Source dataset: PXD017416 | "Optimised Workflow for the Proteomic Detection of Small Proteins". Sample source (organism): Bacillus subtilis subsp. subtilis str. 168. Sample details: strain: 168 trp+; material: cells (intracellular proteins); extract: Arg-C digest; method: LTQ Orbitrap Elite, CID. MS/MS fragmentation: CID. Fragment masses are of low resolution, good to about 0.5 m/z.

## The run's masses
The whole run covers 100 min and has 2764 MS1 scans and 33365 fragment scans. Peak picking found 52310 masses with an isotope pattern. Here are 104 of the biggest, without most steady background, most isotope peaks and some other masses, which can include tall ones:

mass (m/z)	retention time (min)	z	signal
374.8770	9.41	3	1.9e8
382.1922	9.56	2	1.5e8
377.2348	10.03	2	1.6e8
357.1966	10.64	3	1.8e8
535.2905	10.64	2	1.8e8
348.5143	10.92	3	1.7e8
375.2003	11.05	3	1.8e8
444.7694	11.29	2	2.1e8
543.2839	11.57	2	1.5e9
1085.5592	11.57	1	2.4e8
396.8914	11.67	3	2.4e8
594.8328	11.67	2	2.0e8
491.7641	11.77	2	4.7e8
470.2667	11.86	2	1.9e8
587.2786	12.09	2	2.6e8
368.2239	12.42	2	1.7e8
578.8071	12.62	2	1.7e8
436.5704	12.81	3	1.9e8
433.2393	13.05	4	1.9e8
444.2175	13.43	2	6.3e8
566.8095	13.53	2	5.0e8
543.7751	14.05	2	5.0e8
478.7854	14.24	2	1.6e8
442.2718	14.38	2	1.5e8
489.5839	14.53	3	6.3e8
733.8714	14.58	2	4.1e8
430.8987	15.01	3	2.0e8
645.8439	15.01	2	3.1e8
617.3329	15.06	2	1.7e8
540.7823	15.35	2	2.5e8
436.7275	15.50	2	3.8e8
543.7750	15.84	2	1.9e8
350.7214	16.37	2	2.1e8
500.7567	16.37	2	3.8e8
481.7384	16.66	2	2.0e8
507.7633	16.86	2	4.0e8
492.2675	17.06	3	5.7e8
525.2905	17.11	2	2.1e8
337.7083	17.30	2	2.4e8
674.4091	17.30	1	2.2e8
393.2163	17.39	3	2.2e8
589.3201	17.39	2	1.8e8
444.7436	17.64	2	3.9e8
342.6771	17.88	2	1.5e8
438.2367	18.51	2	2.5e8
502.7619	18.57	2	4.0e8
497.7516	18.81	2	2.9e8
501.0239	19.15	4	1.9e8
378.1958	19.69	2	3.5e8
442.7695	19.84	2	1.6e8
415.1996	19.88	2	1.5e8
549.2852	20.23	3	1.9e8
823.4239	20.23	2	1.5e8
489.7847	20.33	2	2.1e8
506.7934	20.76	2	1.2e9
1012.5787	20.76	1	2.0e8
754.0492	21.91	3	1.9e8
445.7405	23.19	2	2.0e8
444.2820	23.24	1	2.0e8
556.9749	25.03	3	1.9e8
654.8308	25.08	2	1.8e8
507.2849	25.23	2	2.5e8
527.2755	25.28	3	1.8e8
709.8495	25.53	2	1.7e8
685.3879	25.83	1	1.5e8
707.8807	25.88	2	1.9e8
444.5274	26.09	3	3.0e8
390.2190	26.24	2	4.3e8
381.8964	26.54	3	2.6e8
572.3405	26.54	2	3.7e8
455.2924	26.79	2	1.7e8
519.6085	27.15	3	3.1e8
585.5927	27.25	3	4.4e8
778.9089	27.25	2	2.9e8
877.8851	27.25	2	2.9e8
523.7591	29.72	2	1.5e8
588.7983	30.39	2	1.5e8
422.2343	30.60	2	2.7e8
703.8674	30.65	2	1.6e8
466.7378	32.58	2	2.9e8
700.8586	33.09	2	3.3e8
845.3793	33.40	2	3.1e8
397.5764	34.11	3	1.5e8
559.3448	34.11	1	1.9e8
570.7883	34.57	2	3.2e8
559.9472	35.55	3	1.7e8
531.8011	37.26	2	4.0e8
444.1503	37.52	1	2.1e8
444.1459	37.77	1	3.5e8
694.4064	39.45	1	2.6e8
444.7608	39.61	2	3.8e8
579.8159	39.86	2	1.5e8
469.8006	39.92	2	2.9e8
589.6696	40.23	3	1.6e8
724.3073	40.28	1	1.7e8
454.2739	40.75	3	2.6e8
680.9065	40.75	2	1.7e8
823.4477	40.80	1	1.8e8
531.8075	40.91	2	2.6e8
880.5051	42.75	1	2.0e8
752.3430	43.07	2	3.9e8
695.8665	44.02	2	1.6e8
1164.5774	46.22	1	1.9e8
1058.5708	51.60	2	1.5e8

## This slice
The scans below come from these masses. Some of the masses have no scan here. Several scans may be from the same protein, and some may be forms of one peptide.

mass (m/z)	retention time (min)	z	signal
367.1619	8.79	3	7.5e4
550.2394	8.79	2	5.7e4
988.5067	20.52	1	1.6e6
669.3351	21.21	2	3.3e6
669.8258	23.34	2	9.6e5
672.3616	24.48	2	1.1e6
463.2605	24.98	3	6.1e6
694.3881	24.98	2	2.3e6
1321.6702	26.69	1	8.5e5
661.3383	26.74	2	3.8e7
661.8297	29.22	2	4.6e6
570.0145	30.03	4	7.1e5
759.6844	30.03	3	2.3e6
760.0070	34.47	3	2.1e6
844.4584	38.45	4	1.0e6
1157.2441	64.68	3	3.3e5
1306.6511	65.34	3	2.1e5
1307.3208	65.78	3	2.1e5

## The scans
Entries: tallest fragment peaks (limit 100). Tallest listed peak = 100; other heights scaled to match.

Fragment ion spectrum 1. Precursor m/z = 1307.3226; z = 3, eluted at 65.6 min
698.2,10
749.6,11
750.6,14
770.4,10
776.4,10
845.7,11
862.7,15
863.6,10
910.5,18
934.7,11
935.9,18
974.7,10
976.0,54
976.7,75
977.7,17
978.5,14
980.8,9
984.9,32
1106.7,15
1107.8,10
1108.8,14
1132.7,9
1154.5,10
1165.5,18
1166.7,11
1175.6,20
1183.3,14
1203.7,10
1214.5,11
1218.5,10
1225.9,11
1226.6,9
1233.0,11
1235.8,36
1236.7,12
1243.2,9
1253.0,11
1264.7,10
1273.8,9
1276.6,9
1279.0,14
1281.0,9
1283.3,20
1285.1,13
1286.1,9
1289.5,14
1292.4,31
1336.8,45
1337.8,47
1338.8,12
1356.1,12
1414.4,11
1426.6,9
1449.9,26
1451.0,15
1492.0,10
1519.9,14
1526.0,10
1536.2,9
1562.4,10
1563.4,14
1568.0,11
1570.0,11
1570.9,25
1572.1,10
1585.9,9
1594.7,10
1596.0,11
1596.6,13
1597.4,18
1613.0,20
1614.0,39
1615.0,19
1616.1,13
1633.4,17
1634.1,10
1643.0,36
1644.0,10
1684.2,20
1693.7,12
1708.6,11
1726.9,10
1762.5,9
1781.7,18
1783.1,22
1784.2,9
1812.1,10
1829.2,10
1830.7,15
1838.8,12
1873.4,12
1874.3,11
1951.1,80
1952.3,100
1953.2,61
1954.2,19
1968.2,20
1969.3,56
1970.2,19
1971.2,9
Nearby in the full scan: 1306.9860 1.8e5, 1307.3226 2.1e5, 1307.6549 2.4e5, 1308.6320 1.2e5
Labelled peaks:
750.6 y6
1337.8 y11
1614.0 y13 +YI
1570.9 b15
935.9 b18(2+) +IEG
1969.3 b19 +V
984.9 b19(2+)
1154.5 b23(2+)
1235.8 b24(2+) +Y
1292.4 b25(2+) +I
1781.7 b33(2+)
1829.2 b34-H2O(2+)
1643.0 y30(2+) or b31(2+)
1338.8 y11+i
1572.1 b15+i
1615.0 y13+i
1970.2 b19+i
Assignment: YLTAGESHGPQ[Deamidated]LTTIIEGVPAGLYITEEDIN[Deamidated]FELAR (0.60)

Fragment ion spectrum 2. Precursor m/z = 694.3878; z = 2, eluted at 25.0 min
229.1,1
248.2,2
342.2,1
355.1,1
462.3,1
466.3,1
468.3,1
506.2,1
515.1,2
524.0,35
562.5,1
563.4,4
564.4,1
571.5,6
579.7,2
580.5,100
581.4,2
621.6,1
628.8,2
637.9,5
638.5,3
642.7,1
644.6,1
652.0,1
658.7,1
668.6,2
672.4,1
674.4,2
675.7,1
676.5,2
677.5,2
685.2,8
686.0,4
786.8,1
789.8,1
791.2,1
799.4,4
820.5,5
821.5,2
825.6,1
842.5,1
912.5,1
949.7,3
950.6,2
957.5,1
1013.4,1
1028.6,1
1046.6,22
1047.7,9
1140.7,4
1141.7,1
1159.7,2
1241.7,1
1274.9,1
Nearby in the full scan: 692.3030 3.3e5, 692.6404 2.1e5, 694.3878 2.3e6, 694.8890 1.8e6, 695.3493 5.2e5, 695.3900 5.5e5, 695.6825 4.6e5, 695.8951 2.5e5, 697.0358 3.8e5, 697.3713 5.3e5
Labelled peaks:
248.2 y2 +TK
563.4 y5 +TTI
676.5 y6 +I
1046.6 y9 +IPC[Carbamidomethyl]
524.0 y9(2+)
637.9 y11(2+) +LD
1140.7 b10
564.4 y5+i
1047.7 y9+i
1141.7 b10+i
Assignment: LLDIPC[Carbamidomethyl]ITTITK (0.95)

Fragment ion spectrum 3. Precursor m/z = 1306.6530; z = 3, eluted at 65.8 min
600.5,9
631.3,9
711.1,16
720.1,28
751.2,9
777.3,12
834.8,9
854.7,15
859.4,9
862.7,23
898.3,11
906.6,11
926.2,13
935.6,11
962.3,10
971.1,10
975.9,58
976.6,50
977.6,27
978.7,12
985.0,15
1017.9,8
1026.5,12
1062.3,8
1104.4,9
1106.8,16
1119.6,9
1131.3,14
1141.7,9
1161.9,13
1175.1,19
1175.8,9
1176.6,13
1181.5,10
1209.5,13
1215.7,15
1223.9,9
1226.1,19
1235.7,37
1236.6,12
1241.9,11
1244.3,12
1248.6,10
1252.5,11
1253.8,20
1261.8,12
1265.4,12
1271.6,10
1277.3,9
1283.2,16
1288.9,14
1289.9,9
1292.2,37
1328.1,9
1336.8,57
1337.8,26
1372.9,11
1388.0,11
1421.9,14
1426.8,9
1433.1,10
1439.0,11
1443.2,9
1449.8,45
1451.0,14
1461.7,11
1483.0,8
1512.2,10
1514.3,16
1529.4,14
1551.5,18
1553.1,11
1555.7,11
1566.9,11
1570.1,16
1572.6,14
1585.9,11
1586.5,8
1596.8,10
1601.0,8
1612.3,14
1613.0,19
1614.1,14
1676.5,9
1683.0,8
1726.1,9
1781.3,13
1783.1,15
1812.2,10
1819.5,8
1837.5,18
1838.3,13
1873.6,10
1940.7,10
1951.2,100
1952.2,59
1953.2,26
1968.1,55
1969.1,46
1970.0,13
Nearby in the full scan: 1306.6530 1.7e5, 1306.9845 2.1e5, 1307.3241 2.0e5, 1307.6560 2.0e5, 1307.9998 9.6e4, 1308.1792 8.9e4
Labelled peaks:
862.7 y7
1106.8 y9 +ED
1235.7 y10 +E
1336.8 y11 +T
1449.8 y12 +I
1613.0 y13 +Y
1726.1 y14 +L
1783.1 y15 +G
1951.2 y17 +PA
859.4 b8
1141.7 b11 +GPQ
1570.1 b15
1683.0 b16 +I
1812.2 b17 +E
906.6 b17(2+)
1968.1 b19 +GV
975.9 b19-H2O(2+)
1236.6 y10+i
1614.1 y13+i
1952.2 y17+i
1969.1 b19+i
Assignment: YLTAGESHGPQLTTIIEGVPAGLYITEEDINFELAR (0.90)

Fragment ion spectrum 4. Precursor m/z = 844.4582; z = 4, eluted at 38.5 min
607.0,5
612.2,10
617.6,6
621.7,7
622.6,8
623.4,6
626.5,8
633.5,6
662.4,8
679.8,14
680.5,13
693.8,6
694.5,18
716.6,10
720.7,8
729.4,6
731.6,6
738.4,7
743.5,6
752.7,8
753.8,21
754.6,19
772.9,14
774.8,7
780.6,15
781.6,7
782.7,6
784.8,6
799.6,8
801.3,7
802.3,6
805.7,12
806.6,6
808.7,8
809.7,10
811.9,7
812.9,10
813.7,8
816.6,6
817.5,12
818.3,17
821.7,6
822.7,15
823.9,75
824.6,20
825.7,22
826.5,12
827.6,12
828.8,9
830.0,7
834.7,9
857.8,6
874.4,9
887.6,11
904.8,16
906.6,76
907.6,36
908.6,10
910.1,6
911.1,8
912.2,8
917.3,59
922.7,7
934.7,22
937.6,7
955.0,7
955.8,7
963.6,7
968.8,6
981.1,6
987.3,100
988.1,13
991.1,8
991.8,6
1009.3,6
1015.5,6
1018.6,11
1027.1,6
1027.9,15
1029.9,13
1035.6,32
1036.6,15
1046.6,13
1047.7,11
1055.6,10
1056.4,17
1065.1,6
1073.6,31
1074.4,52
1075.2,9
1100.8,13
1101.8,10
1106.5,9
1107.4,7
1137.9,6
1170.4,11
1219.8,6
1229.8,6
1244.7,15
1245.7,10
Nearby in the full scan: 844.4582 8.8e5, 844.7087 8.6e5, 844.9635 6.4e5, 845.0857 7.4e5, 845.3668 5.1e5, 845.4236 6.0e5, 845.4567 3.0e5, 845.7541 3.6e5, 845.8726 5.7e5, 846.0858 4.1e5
Labelled peaks:
662.4 y6
809.7 y7 +F
906.6 y8 +P
1035.6 y9 +E
904.8 y16(2+)
1137.9 y20(2+)
987.3 y26(3+)
626.5 b6
824.6 b8 +PT
937.6 b9 +L
1100.8 b10 +Y
827.6 b15(2+)
934.7 b17(2+) +VD
991.1 b18(2+) +I
1170.4 b21(2+) +ETK
823.9 b22(3+) +E
1073.6 y19(2+) or y28(3+)
1106.5 b20(2+) or y29(3+)
907.6 y8+i
1036.6 y9+i
1101.8 b10+i
Assignment: GVMKPIPTLYKPLKSVDIETKEPFSASIER isolated at M+1 (0.99)

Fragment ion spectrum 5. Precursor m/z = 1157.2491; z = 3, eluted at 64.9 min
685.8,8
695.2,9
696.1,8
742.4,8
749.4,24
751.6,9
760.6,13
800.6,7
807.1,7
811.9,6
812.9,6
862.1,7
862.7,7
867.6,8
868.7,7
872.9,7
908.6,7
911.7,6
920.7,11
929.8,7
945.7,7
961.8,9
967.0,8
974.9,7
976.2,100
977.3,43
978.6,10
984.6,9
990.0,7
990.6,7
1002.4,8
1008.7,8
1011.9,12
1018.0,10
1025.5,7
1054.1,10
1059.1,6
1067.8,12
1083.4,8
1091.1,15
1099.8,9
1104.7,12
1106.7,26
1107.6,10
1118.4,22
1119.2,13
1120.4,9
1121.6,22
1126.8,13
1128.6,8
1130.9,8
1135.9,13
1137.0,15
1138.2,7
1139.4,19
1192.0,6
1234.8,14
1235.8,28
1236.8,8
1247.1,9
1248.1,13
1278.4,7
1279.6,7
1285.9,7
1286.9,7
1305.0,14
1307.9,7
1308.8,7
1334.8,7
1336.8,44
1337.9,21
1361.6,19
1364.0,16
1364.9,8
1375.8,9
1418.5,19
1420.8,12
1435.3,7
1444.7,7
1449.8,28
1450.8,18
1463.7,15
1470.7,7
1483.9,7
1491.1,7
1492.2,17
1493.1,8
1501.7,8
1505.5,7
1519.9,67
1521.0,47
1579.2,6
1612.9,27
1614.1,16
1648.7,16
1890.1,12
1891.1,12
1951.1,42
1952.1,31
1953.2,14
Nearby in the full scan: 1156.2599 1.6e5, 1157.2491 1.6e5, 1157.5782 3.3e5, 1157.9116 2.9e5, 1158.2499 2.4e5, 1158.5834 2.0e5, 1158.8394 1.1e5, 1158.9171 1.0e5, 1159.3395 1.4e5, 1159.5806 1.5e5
Relative to scan 3, this peptide measures about 448.21 Da lighter. Shared peaks include that scan's y7, y9, y10, y11, y12, y13 and y17. Shifted by that mass: scan 3's b15 to 1121.6 (b11 here), b16 to 1234.8 (b12 here), b19 to 1519.9 (b15 here).
Labelled peaks:
749.4 y6
862.7 y7 +I
1106.7 y9 +ED
1235.8 y10 +E
1336.8 y11 +T
1449.8 y12 +I
1612.9 y13 +Y
807.1 y13(2+)
1951.1 y17
976.2 y17(2+)
1054.1 y19(2+) +GV
1008.7 b10
1121.6 b11 +I
1234.8 b12 +I
1420.8 b14 +EG
1519.9 b15 +V
760.6 b15(2+)
929.8 b19(2+)
1067.8 b21(2+) +YI
1118.4 b22(2+) +T
1247.1 b24(2+) +EE
1305.0 b25(2+) +D
1361.6 b26(2+) +I
1418.5 b27(2+) +N
1648.7 b31(2+)
990.6 b10-H2O
1104.7 b11-NH3
920.7 b19-H2O(2+)
1107.6 y9+i
1236.8 y10+i
1337.9 y11+i
1450.8 y12+i
1521.0 b15+i
1614.1 y13+i
1952.1 y17+i
Assignment: GESHGPQLTTIIEGVPAGLYITEEDINFELAR (0.99)

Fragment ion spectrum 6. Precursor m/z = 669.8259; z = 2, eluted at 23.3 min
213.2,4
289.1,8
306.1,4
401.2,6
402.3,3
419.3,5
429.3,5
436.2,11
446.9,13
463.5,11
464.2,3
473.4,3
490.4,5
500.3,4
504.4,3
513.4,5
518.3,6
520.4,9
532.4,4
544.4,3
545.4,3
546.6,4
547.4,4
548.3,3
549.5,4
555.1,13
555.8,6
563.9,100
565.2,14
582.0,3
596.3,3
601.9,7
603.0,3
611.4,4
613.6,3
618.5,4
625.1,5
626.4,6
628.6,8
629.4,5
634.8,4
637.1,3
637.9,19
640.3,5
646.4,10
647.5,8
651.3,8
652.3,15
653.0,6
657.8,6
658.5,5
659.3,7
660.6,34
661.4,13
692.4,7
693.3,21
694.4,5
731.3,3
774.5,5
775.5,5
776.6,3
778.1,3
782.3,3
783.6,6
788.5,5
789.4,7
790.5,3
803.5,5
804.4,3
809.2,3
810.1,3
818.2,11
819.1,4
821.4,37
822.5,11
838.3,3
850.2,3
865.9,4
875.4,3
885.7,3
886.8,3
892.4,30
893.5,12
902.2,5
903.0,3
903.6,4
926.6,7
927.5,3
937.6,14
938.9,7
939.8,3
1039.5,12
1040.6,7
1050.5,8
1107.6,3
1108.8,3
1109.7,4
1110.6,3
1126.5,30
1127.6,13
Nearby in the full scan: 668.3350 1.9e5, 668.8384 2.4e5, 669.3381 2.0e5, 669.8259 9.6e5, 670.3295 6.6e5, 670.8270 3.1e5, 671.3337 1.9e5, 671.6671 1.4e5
Labelled peaks:
289.1 y3 +GGR
436.2 y4 +M[Oxidation]
565.2 y5 +Q[Deamidated]
693.3 y6 +Q
821.4 y7 +Q
892.4 y8 +A
446.9 y8(2+)
1039.5 y9 +F
520.4 y9(2+)
1126.5 y10 +S
563.9 y10(2+)
213.2 b2 +LV
518.3 b5 +SFA
646.4 b6 +Q
774.5 b7 +Q
903.6 b8 +Q[Deamidated]
1050.5 b9 +M[Oxidation]
1107.6 b10 +G
429.3 b4-H2O
500.3 b5-H2O
419.3 a4
490.4 a5
660.6 precursor-H2O(2+)
694.4 y6+i
822.5 y7+i
893.5 y8+i
1040.6 y9+i
1127.6 y10+i
Assignment: LVSFAQQQ[Deamidated]M[Oxidation]GGR (0.98)

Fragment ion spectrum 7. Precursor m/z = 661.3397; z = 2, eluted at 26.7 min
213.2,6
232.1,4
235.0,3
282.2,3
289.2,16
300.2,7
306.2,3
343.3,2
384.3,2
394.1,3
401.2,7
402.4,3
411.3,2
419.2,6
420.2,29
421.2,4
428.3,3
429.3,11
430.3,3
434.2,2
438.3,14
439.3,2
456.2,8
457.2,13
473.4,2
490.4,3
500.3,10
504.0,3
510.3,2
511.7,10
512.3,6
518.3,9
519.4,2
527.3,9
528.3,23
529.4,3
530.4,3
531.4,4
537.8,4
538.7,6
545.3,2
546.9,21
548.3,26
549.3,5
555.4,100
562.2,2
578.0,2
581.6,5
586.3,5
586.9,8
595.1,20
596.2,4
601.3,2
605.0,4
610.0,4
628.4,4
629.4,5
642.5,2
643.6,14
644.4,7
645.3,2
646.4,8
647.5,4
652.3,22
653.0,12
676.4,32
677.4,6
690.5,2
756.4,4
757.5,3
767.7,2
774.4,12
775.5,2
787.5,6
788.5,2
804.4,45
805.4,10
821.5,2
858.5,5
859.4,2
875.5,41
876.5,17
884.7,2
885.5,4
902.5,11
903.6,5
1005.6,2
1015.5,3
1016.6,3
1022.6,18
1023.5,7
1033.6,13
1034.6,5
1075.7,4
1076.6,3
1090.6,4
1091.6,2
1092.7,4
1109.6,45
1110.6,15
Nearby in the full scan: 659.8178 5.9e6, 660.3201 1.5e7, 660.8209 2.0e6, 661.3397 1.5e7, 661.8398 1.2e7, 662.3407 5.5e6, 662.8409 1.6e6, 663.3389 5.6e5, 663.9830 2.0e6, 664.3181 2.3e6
Compared with scan 6, the neutral mass is about 16.97 Da lighter. Recurring here: that scan's b2, b5, b6, b7 and y3. Shifted by that mass: scan 6's b9 to 1033.6, b10 to 1090.6, y5 to 548.3, y6 to 676.4, y7 to 804.4.
Labelled peaks:
232.1 y2 +GR
289.2 y3 +G
420.2 y4 +M
548.3 y5 +Q
676.4 y6 +Q
804.4 y7 +Q
875.5 y8 +A
438.3 y8(2+)
1022.6 y9 +F
511.7 y9(2+)
1109.6 y10 +S
555.4 y10(2+)
213.2 b2 +LV
300.2 b3 +S
518.3 b5 +FA
646.4 b6 +Q
774.4 b7 +Q
902.5 b8 +Q
1033.6 b9 +M
1090.6 b10 +G
858.5 y8-NH3
282.2 b3-H2O
429.3 b4-H2O
500.3 b5-H2O
628.4 b6-H2O
629.4 b6-NH3
756.4 b7-H2O
885.5 b8-NH3
1015.5 b9-H2O
419.2 a4
490.4 a5
652.3 precursor-H2O(2+)
421.2 y4+i
430.3 b4-H2O+i
519.4 b5+i
549.3 y5+i
647.5 b6+i
677.4 y6+i
775.5 b7+i
805.4 y7+i
859.4 y8-NH3+i
876.5 y8+i
903.6 b8+i
1023.5 y9+i
1034.6 b9+i
1110.6 y10+i
Assignment: LVSFAQQQMGGR (0.99)

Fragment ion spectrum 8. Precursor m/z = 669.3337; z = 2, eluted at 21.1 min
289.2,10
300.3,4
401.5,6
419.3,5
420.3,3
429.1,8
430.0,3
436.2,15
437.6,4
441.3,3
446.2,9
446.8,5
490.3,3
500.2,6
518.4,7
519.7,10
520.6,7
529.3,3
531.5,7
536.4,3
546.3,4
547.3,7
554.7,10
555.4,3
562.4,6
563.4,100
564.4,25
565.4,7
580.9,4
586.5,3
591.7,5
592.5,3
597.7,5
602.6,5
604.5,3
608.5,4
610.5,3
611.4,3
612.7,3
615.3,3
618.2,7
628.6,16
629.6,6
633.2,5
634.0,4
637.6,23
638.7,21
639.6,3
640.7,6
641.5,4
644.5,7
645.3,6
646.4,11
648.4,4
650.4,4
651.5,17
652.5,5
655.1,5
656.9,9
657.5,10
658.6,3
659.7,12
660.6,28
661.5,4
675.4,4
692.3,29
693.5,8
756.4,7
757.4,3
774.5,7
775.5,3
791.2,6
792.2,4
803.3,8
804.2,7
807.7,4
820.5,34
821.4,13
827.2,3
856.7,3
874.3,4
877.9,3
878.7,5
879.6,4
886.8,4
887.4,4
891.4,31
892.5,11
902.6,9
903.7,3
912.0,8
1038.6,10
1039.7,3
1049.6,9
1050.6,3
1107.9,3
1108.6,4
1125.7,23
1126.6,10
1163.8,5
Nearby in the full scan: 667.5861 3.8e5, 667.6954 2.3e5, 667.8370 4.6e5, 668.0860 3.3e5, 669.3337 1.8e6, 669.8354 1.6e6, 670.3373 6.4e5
Compared with scan 6, this peptide measures about 0.98 Da lighter. Shared peaks include scan 6's b5, b6, b7, y3, y4 and y10(2+).
Labelled peaks:
289.2 y3 +GGR
436.2 y4 +M[Oxidation]
564.4 y5 +Q
692.3 y6 +Q
820.5 y7 +Q
891.4 y8 +A
1038.6 y9 +F
1125.7 y10 +S
563.4 y10(2+)
300.3 b3 +LVS
518.4 b5 +FA
646.4 b6 +Q
774.5 b7 +Q
902.6 b8 +Q
1049.6 b9 +M[Oxidation]
546.3 y5-H2O
547.3 y5-NH3
675.4 y6-NH3
1108.6 y10-NH3
490.3 a5
660.6 precursor-H2O(2+)
565.4 y5+i
693.5 y6+i
775.5 b7+i
821.4 y7+i
892.5 y8+i
903.7 b8+i
1039.7 y9+i
1050.6 b9+i
1126.6 y10+i
Assignment: LVSFAQQQM[Oxidation]GGR (0.99)

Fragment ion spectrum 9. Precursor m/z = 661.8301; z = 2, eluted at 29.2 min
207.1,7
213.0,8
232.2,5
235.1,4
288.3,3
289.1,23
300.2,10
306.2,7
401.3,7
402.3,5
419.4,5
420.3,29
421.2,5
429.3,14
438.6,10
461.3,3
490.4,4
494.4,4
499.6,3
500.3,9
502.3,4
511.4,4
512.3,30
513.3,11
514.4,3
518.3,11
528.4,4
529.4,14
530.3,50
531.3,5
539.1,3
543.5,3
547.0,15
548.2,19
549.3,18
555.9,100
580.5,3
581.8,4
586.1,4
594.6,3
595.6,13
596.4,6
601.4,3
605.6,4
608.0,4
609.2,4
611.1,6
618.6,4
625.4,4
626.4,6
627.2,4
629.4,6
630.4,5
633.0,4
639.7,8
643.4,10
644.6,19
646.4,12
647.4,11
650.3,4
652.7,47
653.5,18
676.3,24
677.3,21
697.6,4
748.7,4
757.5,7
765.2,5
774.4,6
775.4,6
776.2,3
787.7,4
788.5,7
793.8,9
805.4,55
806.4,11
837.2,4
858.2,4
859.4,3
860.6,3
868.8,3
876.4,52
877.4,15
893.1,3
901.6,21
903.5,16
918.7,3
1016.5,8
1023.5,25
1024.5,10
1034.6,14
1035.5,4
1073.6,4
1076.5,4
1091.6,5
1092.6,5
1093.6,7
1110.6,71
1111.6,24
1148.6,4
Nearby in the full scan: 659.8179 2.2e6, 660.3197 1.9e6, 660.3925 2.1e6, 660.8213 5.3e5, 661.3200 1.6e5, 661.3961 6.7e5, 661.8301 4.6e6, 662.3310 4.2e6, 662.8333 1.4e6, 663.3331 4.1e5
Against scan 7, this peptide measures about 0.98 Da heavier. Recurring here: scan 7's b5, y2, y3, y4, y5, y6, y8(2+) and y10(2+).
Labelled peaks:
232.2 y2 +GR
289.1 y3 +G
420.3 y4 +M
548.2 y5 +Q
676.3 y6 +Q
805.4 y7 +Q[Deamidated]
876.4 y8 +A
438.6 y8(2+)
1023.5 y9 +F
512.3 y9(2+)
1110.6 y10 +S
555.9 y10(2+)
300.2 b3 +LVS
518.3 b5 +FA
647.4 b6 +Q[Deamidated]
775.4 b7 +Q
903.5 b8 +Q
1034.6 b9 +M
1091.6 b10 +G
1148.6 b11 +G
530.3 y5-H2O
429.3 b4-H2O
500.3 b5-H2O
629.4 b6-H2O
1016.5 b9-H2O
1073.6 b10-H2O
490.4 a5
652.7 precursor-H2O(2+)
421.2 y4+i
806.4 y7+i
877.4 y8+i
1024.5 y9+i
1035.5 b9+i
1111.6 y10+i
Assignment: LVSFAQ[Deamidated]QQMGGR (0.65); else LVSFAQQ[Deamidated]QMGGR (0.15); else LVSFAQQQ[Deamidated]MGGR (0.15)
Too few site-determining ions to place the modification firmly.

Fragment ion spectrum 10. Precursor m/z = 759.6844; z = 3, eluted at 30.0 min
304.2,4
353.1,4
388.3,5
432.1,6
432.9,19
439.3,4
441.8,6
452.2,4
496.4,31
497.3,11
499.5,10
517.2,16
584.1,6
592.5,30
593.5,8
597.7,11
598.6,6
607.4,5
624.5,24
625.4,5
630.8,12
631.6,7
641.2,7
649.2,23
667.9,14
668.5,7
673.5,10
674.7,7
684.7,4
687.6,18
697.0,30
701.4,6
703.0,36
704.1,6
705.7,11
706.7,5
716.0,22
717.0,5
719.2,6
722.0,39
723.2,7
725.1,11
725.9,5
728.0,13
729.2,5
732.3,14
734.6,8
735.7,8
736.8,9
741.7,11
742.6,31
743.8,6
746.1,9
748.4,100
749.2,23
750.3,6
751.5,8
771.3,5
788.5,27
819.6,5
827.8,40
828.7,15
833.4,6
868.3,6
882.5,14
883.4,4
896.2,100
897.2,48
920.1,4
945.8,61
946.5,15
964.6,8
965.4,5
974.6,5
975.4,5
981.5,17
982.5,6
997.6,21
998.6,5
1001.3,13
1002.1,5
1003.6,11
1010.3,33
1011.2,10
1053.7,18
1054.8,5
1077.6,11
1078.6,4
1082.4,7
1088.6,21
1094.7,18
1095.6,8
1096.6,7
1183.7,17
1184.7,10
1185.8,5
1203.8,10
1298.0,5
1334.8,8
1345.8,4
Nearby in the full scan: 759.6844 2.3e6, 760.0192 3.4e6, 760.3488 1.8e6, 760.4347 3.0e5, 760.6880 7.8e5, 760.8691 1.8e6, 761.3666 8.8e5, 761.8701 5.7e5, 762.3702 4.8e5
Labelled peaks:
439.3 y3 +YTR
496.4 y4 +G
624.5 y5 +K
882.5 y7 +EE
997.6 y8 +D
499.5 y8(2+)
1183.7 y9 +W
592.5 y9(2+)
649.2 y10(2+) +I
705.7 y11(2+) +I
896.2 y14(2+) +HDE
945.8 y15(2+) +V
1010.3 y16(2+) +E
1053.7 y17(2+) +S
703.0 y17(3+)
722.0 y18(3+) +G
388.3 b4
981.5 b9
1094.7 b10 +I
641.2 b11(2+) +W
920.1 b16(2+)
964.6 b9-NH3
1077.6 b10-NH3
827.8 y13(2+) or b14(2+)
1001.3 y16-H2O(2+) or b17(2+)
497.3 y4+i
625.4 y5+i
883.4 y7+i
965.4 b9-NH3+i
982.5 b9+i
998.6 y8+i
1078.6 b10-NH3+i
1095.6 b10+i
1184.7 y9+i
Assignment: NGSEVHDEIIWDEEKGYTR (0.99)

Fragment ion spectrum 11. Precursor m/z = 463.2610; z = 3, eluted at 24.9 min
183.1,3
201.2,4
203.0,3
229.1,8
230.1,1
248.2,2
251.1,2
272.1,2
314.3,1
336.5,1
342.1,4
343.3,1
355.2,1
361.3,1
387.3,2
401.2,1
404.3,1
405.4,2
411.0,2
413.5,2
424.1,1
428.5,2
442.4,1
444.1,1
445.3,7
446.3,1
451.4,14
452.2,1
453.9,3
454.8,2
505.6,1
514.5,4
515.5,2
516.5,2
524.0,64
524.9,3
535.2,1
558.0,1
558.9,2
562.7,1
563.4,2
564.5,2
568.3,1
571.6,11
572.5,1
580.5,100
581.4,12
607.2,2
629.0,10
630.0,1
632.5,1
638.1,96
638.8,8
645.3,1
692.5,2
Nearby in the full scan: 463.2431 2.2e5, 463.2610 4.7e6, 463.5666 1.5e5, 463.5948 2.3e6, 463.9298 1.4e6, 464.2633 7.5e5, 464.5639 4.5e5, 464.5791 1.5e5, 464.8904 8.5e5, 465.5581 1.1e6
The same neutral mass as scan 2, at another charge and at about the same time. The peaks in common include that scan's y2, y5, y9(2+) and y11(2+).
Labelled peaks:
248.2 y2 +TK
563.4 y5 +TTI
524.0 y9(2+)
638.1 y11(2+) +LD
342.1 b3 +LLD
514.5 b9(2+)
445.3 y4-NH3
629.0 y11-H2O(2+)
446.3 y4-NH3+i
Assignment: LLDIPC[Carbamidomethyl]ITTITK (0.99)

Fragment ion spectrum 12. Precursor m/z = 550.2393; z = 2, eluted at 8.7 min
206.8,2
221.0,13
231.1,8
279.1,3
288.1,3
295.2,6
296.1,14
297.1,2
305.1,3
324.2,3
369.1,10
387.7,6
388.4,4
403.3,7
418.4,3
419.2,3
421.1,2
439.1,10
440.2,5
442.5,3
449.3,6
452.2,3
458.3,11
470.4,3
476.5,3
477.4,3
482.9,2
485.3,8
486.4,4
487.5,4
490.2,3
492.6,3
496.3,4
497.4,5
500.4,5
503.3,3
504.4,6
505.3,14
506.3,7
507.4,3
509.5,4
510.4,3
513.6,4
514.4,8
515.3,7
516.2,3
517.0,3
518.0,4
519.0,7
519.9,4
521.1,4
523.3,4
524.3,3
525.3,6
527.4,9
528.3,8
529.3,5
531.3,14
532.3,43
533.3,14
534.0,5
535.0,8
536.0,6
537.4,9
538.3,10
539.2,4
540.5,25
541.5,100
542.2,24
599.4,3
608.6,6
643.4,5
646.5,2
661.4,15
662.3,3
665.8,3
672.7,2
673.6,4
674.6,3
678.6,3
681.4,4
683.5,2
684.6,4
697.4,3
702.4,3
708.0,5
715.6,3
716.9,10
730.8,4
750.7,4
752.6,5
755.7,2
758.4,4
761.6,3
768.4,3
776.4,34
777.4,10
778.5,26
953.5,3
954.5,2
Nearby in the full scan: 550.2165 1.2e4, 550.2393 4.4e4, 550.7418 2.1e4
Labelled peaks:
403.3 y4
532.3 y5 +E
661.4 y6 +E
776.4 y7 +D
324.2 b2 +C[Carbamidomethyl]Y
439.1 b3 +D
697.4 b5 +EE
768.4 b6 +A
643.4 y6-H2O
758.4 y7-H2O
421.1 b3-H2O
296.1 a2
541.5 precursor-H2O(2+)
533.3 y5+i
662.3 y6+i
777.4 y7+i
Assignment: C[Carbamidomethyl]YDEEAGKK (0.99)

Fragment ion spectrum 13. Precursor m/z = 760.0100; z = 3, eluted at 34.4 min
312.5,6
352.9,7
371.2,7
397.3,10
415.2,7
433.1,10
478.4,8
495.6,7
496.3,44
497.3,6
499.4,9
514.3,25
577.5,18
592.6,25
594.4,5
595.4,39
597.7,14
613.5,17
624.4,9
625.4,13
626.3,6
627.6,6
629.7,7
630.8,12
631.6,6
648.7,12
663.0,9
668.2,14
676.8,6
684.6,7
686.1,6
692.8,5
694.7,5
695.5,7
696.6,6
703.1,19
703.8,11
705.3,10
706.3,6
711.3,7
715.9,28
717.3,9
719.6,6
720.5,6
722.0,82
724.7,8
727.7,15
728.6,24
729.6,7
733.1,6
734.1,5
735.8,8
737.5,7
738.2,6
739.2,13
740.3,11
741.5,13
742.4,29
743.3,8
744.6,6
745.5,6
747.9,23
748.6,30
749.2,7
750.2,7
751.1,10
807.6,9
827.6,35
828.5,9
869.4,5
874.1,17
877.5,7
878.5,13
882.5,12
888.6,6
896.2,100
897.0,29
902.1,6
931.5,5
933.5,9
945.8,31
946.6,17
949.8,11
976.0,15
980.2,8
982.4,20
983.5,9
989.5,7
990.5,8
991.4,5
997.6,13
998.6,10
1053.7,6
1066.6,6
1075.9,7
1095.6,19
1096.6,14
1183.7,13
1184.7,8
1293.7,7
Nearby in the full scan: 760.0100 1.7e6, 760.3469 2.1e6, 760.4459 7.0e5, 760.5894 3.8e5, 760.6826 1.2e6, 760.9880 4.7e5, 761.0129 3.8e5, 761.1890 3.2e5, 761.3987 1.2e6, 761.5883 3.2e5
Relative to scan 10, this peptide measures about 0.98 Da heavier. Recurring here: scan 10's y9, y9(2+), y10(2+), y11(2+), y14(2+), y15(2+), y17(2+) and y18(3+).
Labelled peaks:
496.3 y4
624.4 y5 +K
882.5 y7 +EE
997.6 y8 +D
499.4 y8(2+)
1183.7 y9 +W
592.6 y9(2+)
648.7 y10(2+) +I
705.3 y11(2+) +I
827.6 y13(2+) +DE
896.2 y14(2+) +H
945.8 y15(2+) +V
630.8 y15(3+)
1053.7 y17(2+) +SE
722.0 y18(3+) +G
625.4 b6
869.4 b8 +DE
982.4 b9 +I
1095.6 b10 +I
595.4 b15(3+)
478.4 y4-H2O
497.3 y4+i
626.3 b6+i
983.5 b9+i
998.6 y8+i
1096.6 b10+i
1184.7 y9+i
Assignment: N[Deamidated]GSEVHDEIIWDEEKGYTR (0.95)

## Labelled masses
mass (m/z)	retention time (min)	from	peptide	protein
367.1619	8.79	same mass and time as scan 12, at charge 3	C[Carbamidomethyl]YDEEAGKK	aroC
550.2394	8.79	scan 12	C[Carbamidomethyl]YDEEAGKK	aroC
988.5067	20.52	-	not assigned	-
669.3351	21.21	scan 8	LVSFAQQQM[Oxidation]GGR	sspB
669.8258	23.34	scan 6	LVSFAQQQ[Deamidated]M[Oxidation]GGR	sspB
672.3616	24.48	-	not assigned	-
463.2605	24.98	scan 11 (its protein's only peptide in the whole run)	LLDIPC[Carbamidomethyl]ITTITK	etfB (rests on one peptide)
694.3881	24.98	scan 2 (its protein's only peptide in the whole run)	LLDIPC[Carbamidomethyl]ITTITK	etfB (rests on one peptide)
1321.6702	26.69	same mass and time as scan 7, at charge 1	LVSFAQQQMGGR	sspB
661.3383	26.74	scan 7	LVSFAQQQMGGR	sspB
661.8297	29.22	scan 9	LVSFAQ[Deamidated]QQMGGR (site uncertain)	sspB
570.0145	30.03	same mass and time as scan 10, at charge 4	NGSEVHDEIIWDEEKGYTR	aroC
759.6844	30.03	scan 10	NGSEVHDEIIWDEEKGYTR	aroC
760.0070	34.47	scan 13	N[Deamidated]GSEVHDEIIWDEEKGYTR	aroC
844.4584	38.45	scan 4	GVMKPIPTLYKPLKSVDIETKEPFSASIER isolated at M+1	aroC
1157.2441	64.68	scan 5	GESHGPQLTTIIEGVPAGLYITEEDINFELAR	aroC
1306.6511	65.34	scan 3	YLTAGESHGPQLTTIIEGVPAGLYITEEDINFELAR	aroC
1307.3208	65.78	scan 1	YLTAGESHGPQ[Deamidated]LTTIIEGVPAGLYITEEDIN[Deamidated]FELAR (uncertain)	aroC, if the peptide is right

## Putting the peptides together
- Scans 3, 4, 5, 10, 12 and 13: 5 peptides of Chorismate synthase (aroC, P31104). These scans cover residues 3-38, 193-201, 270-288 and 310-339 of its 390 residues. Scan 1 may belong here too.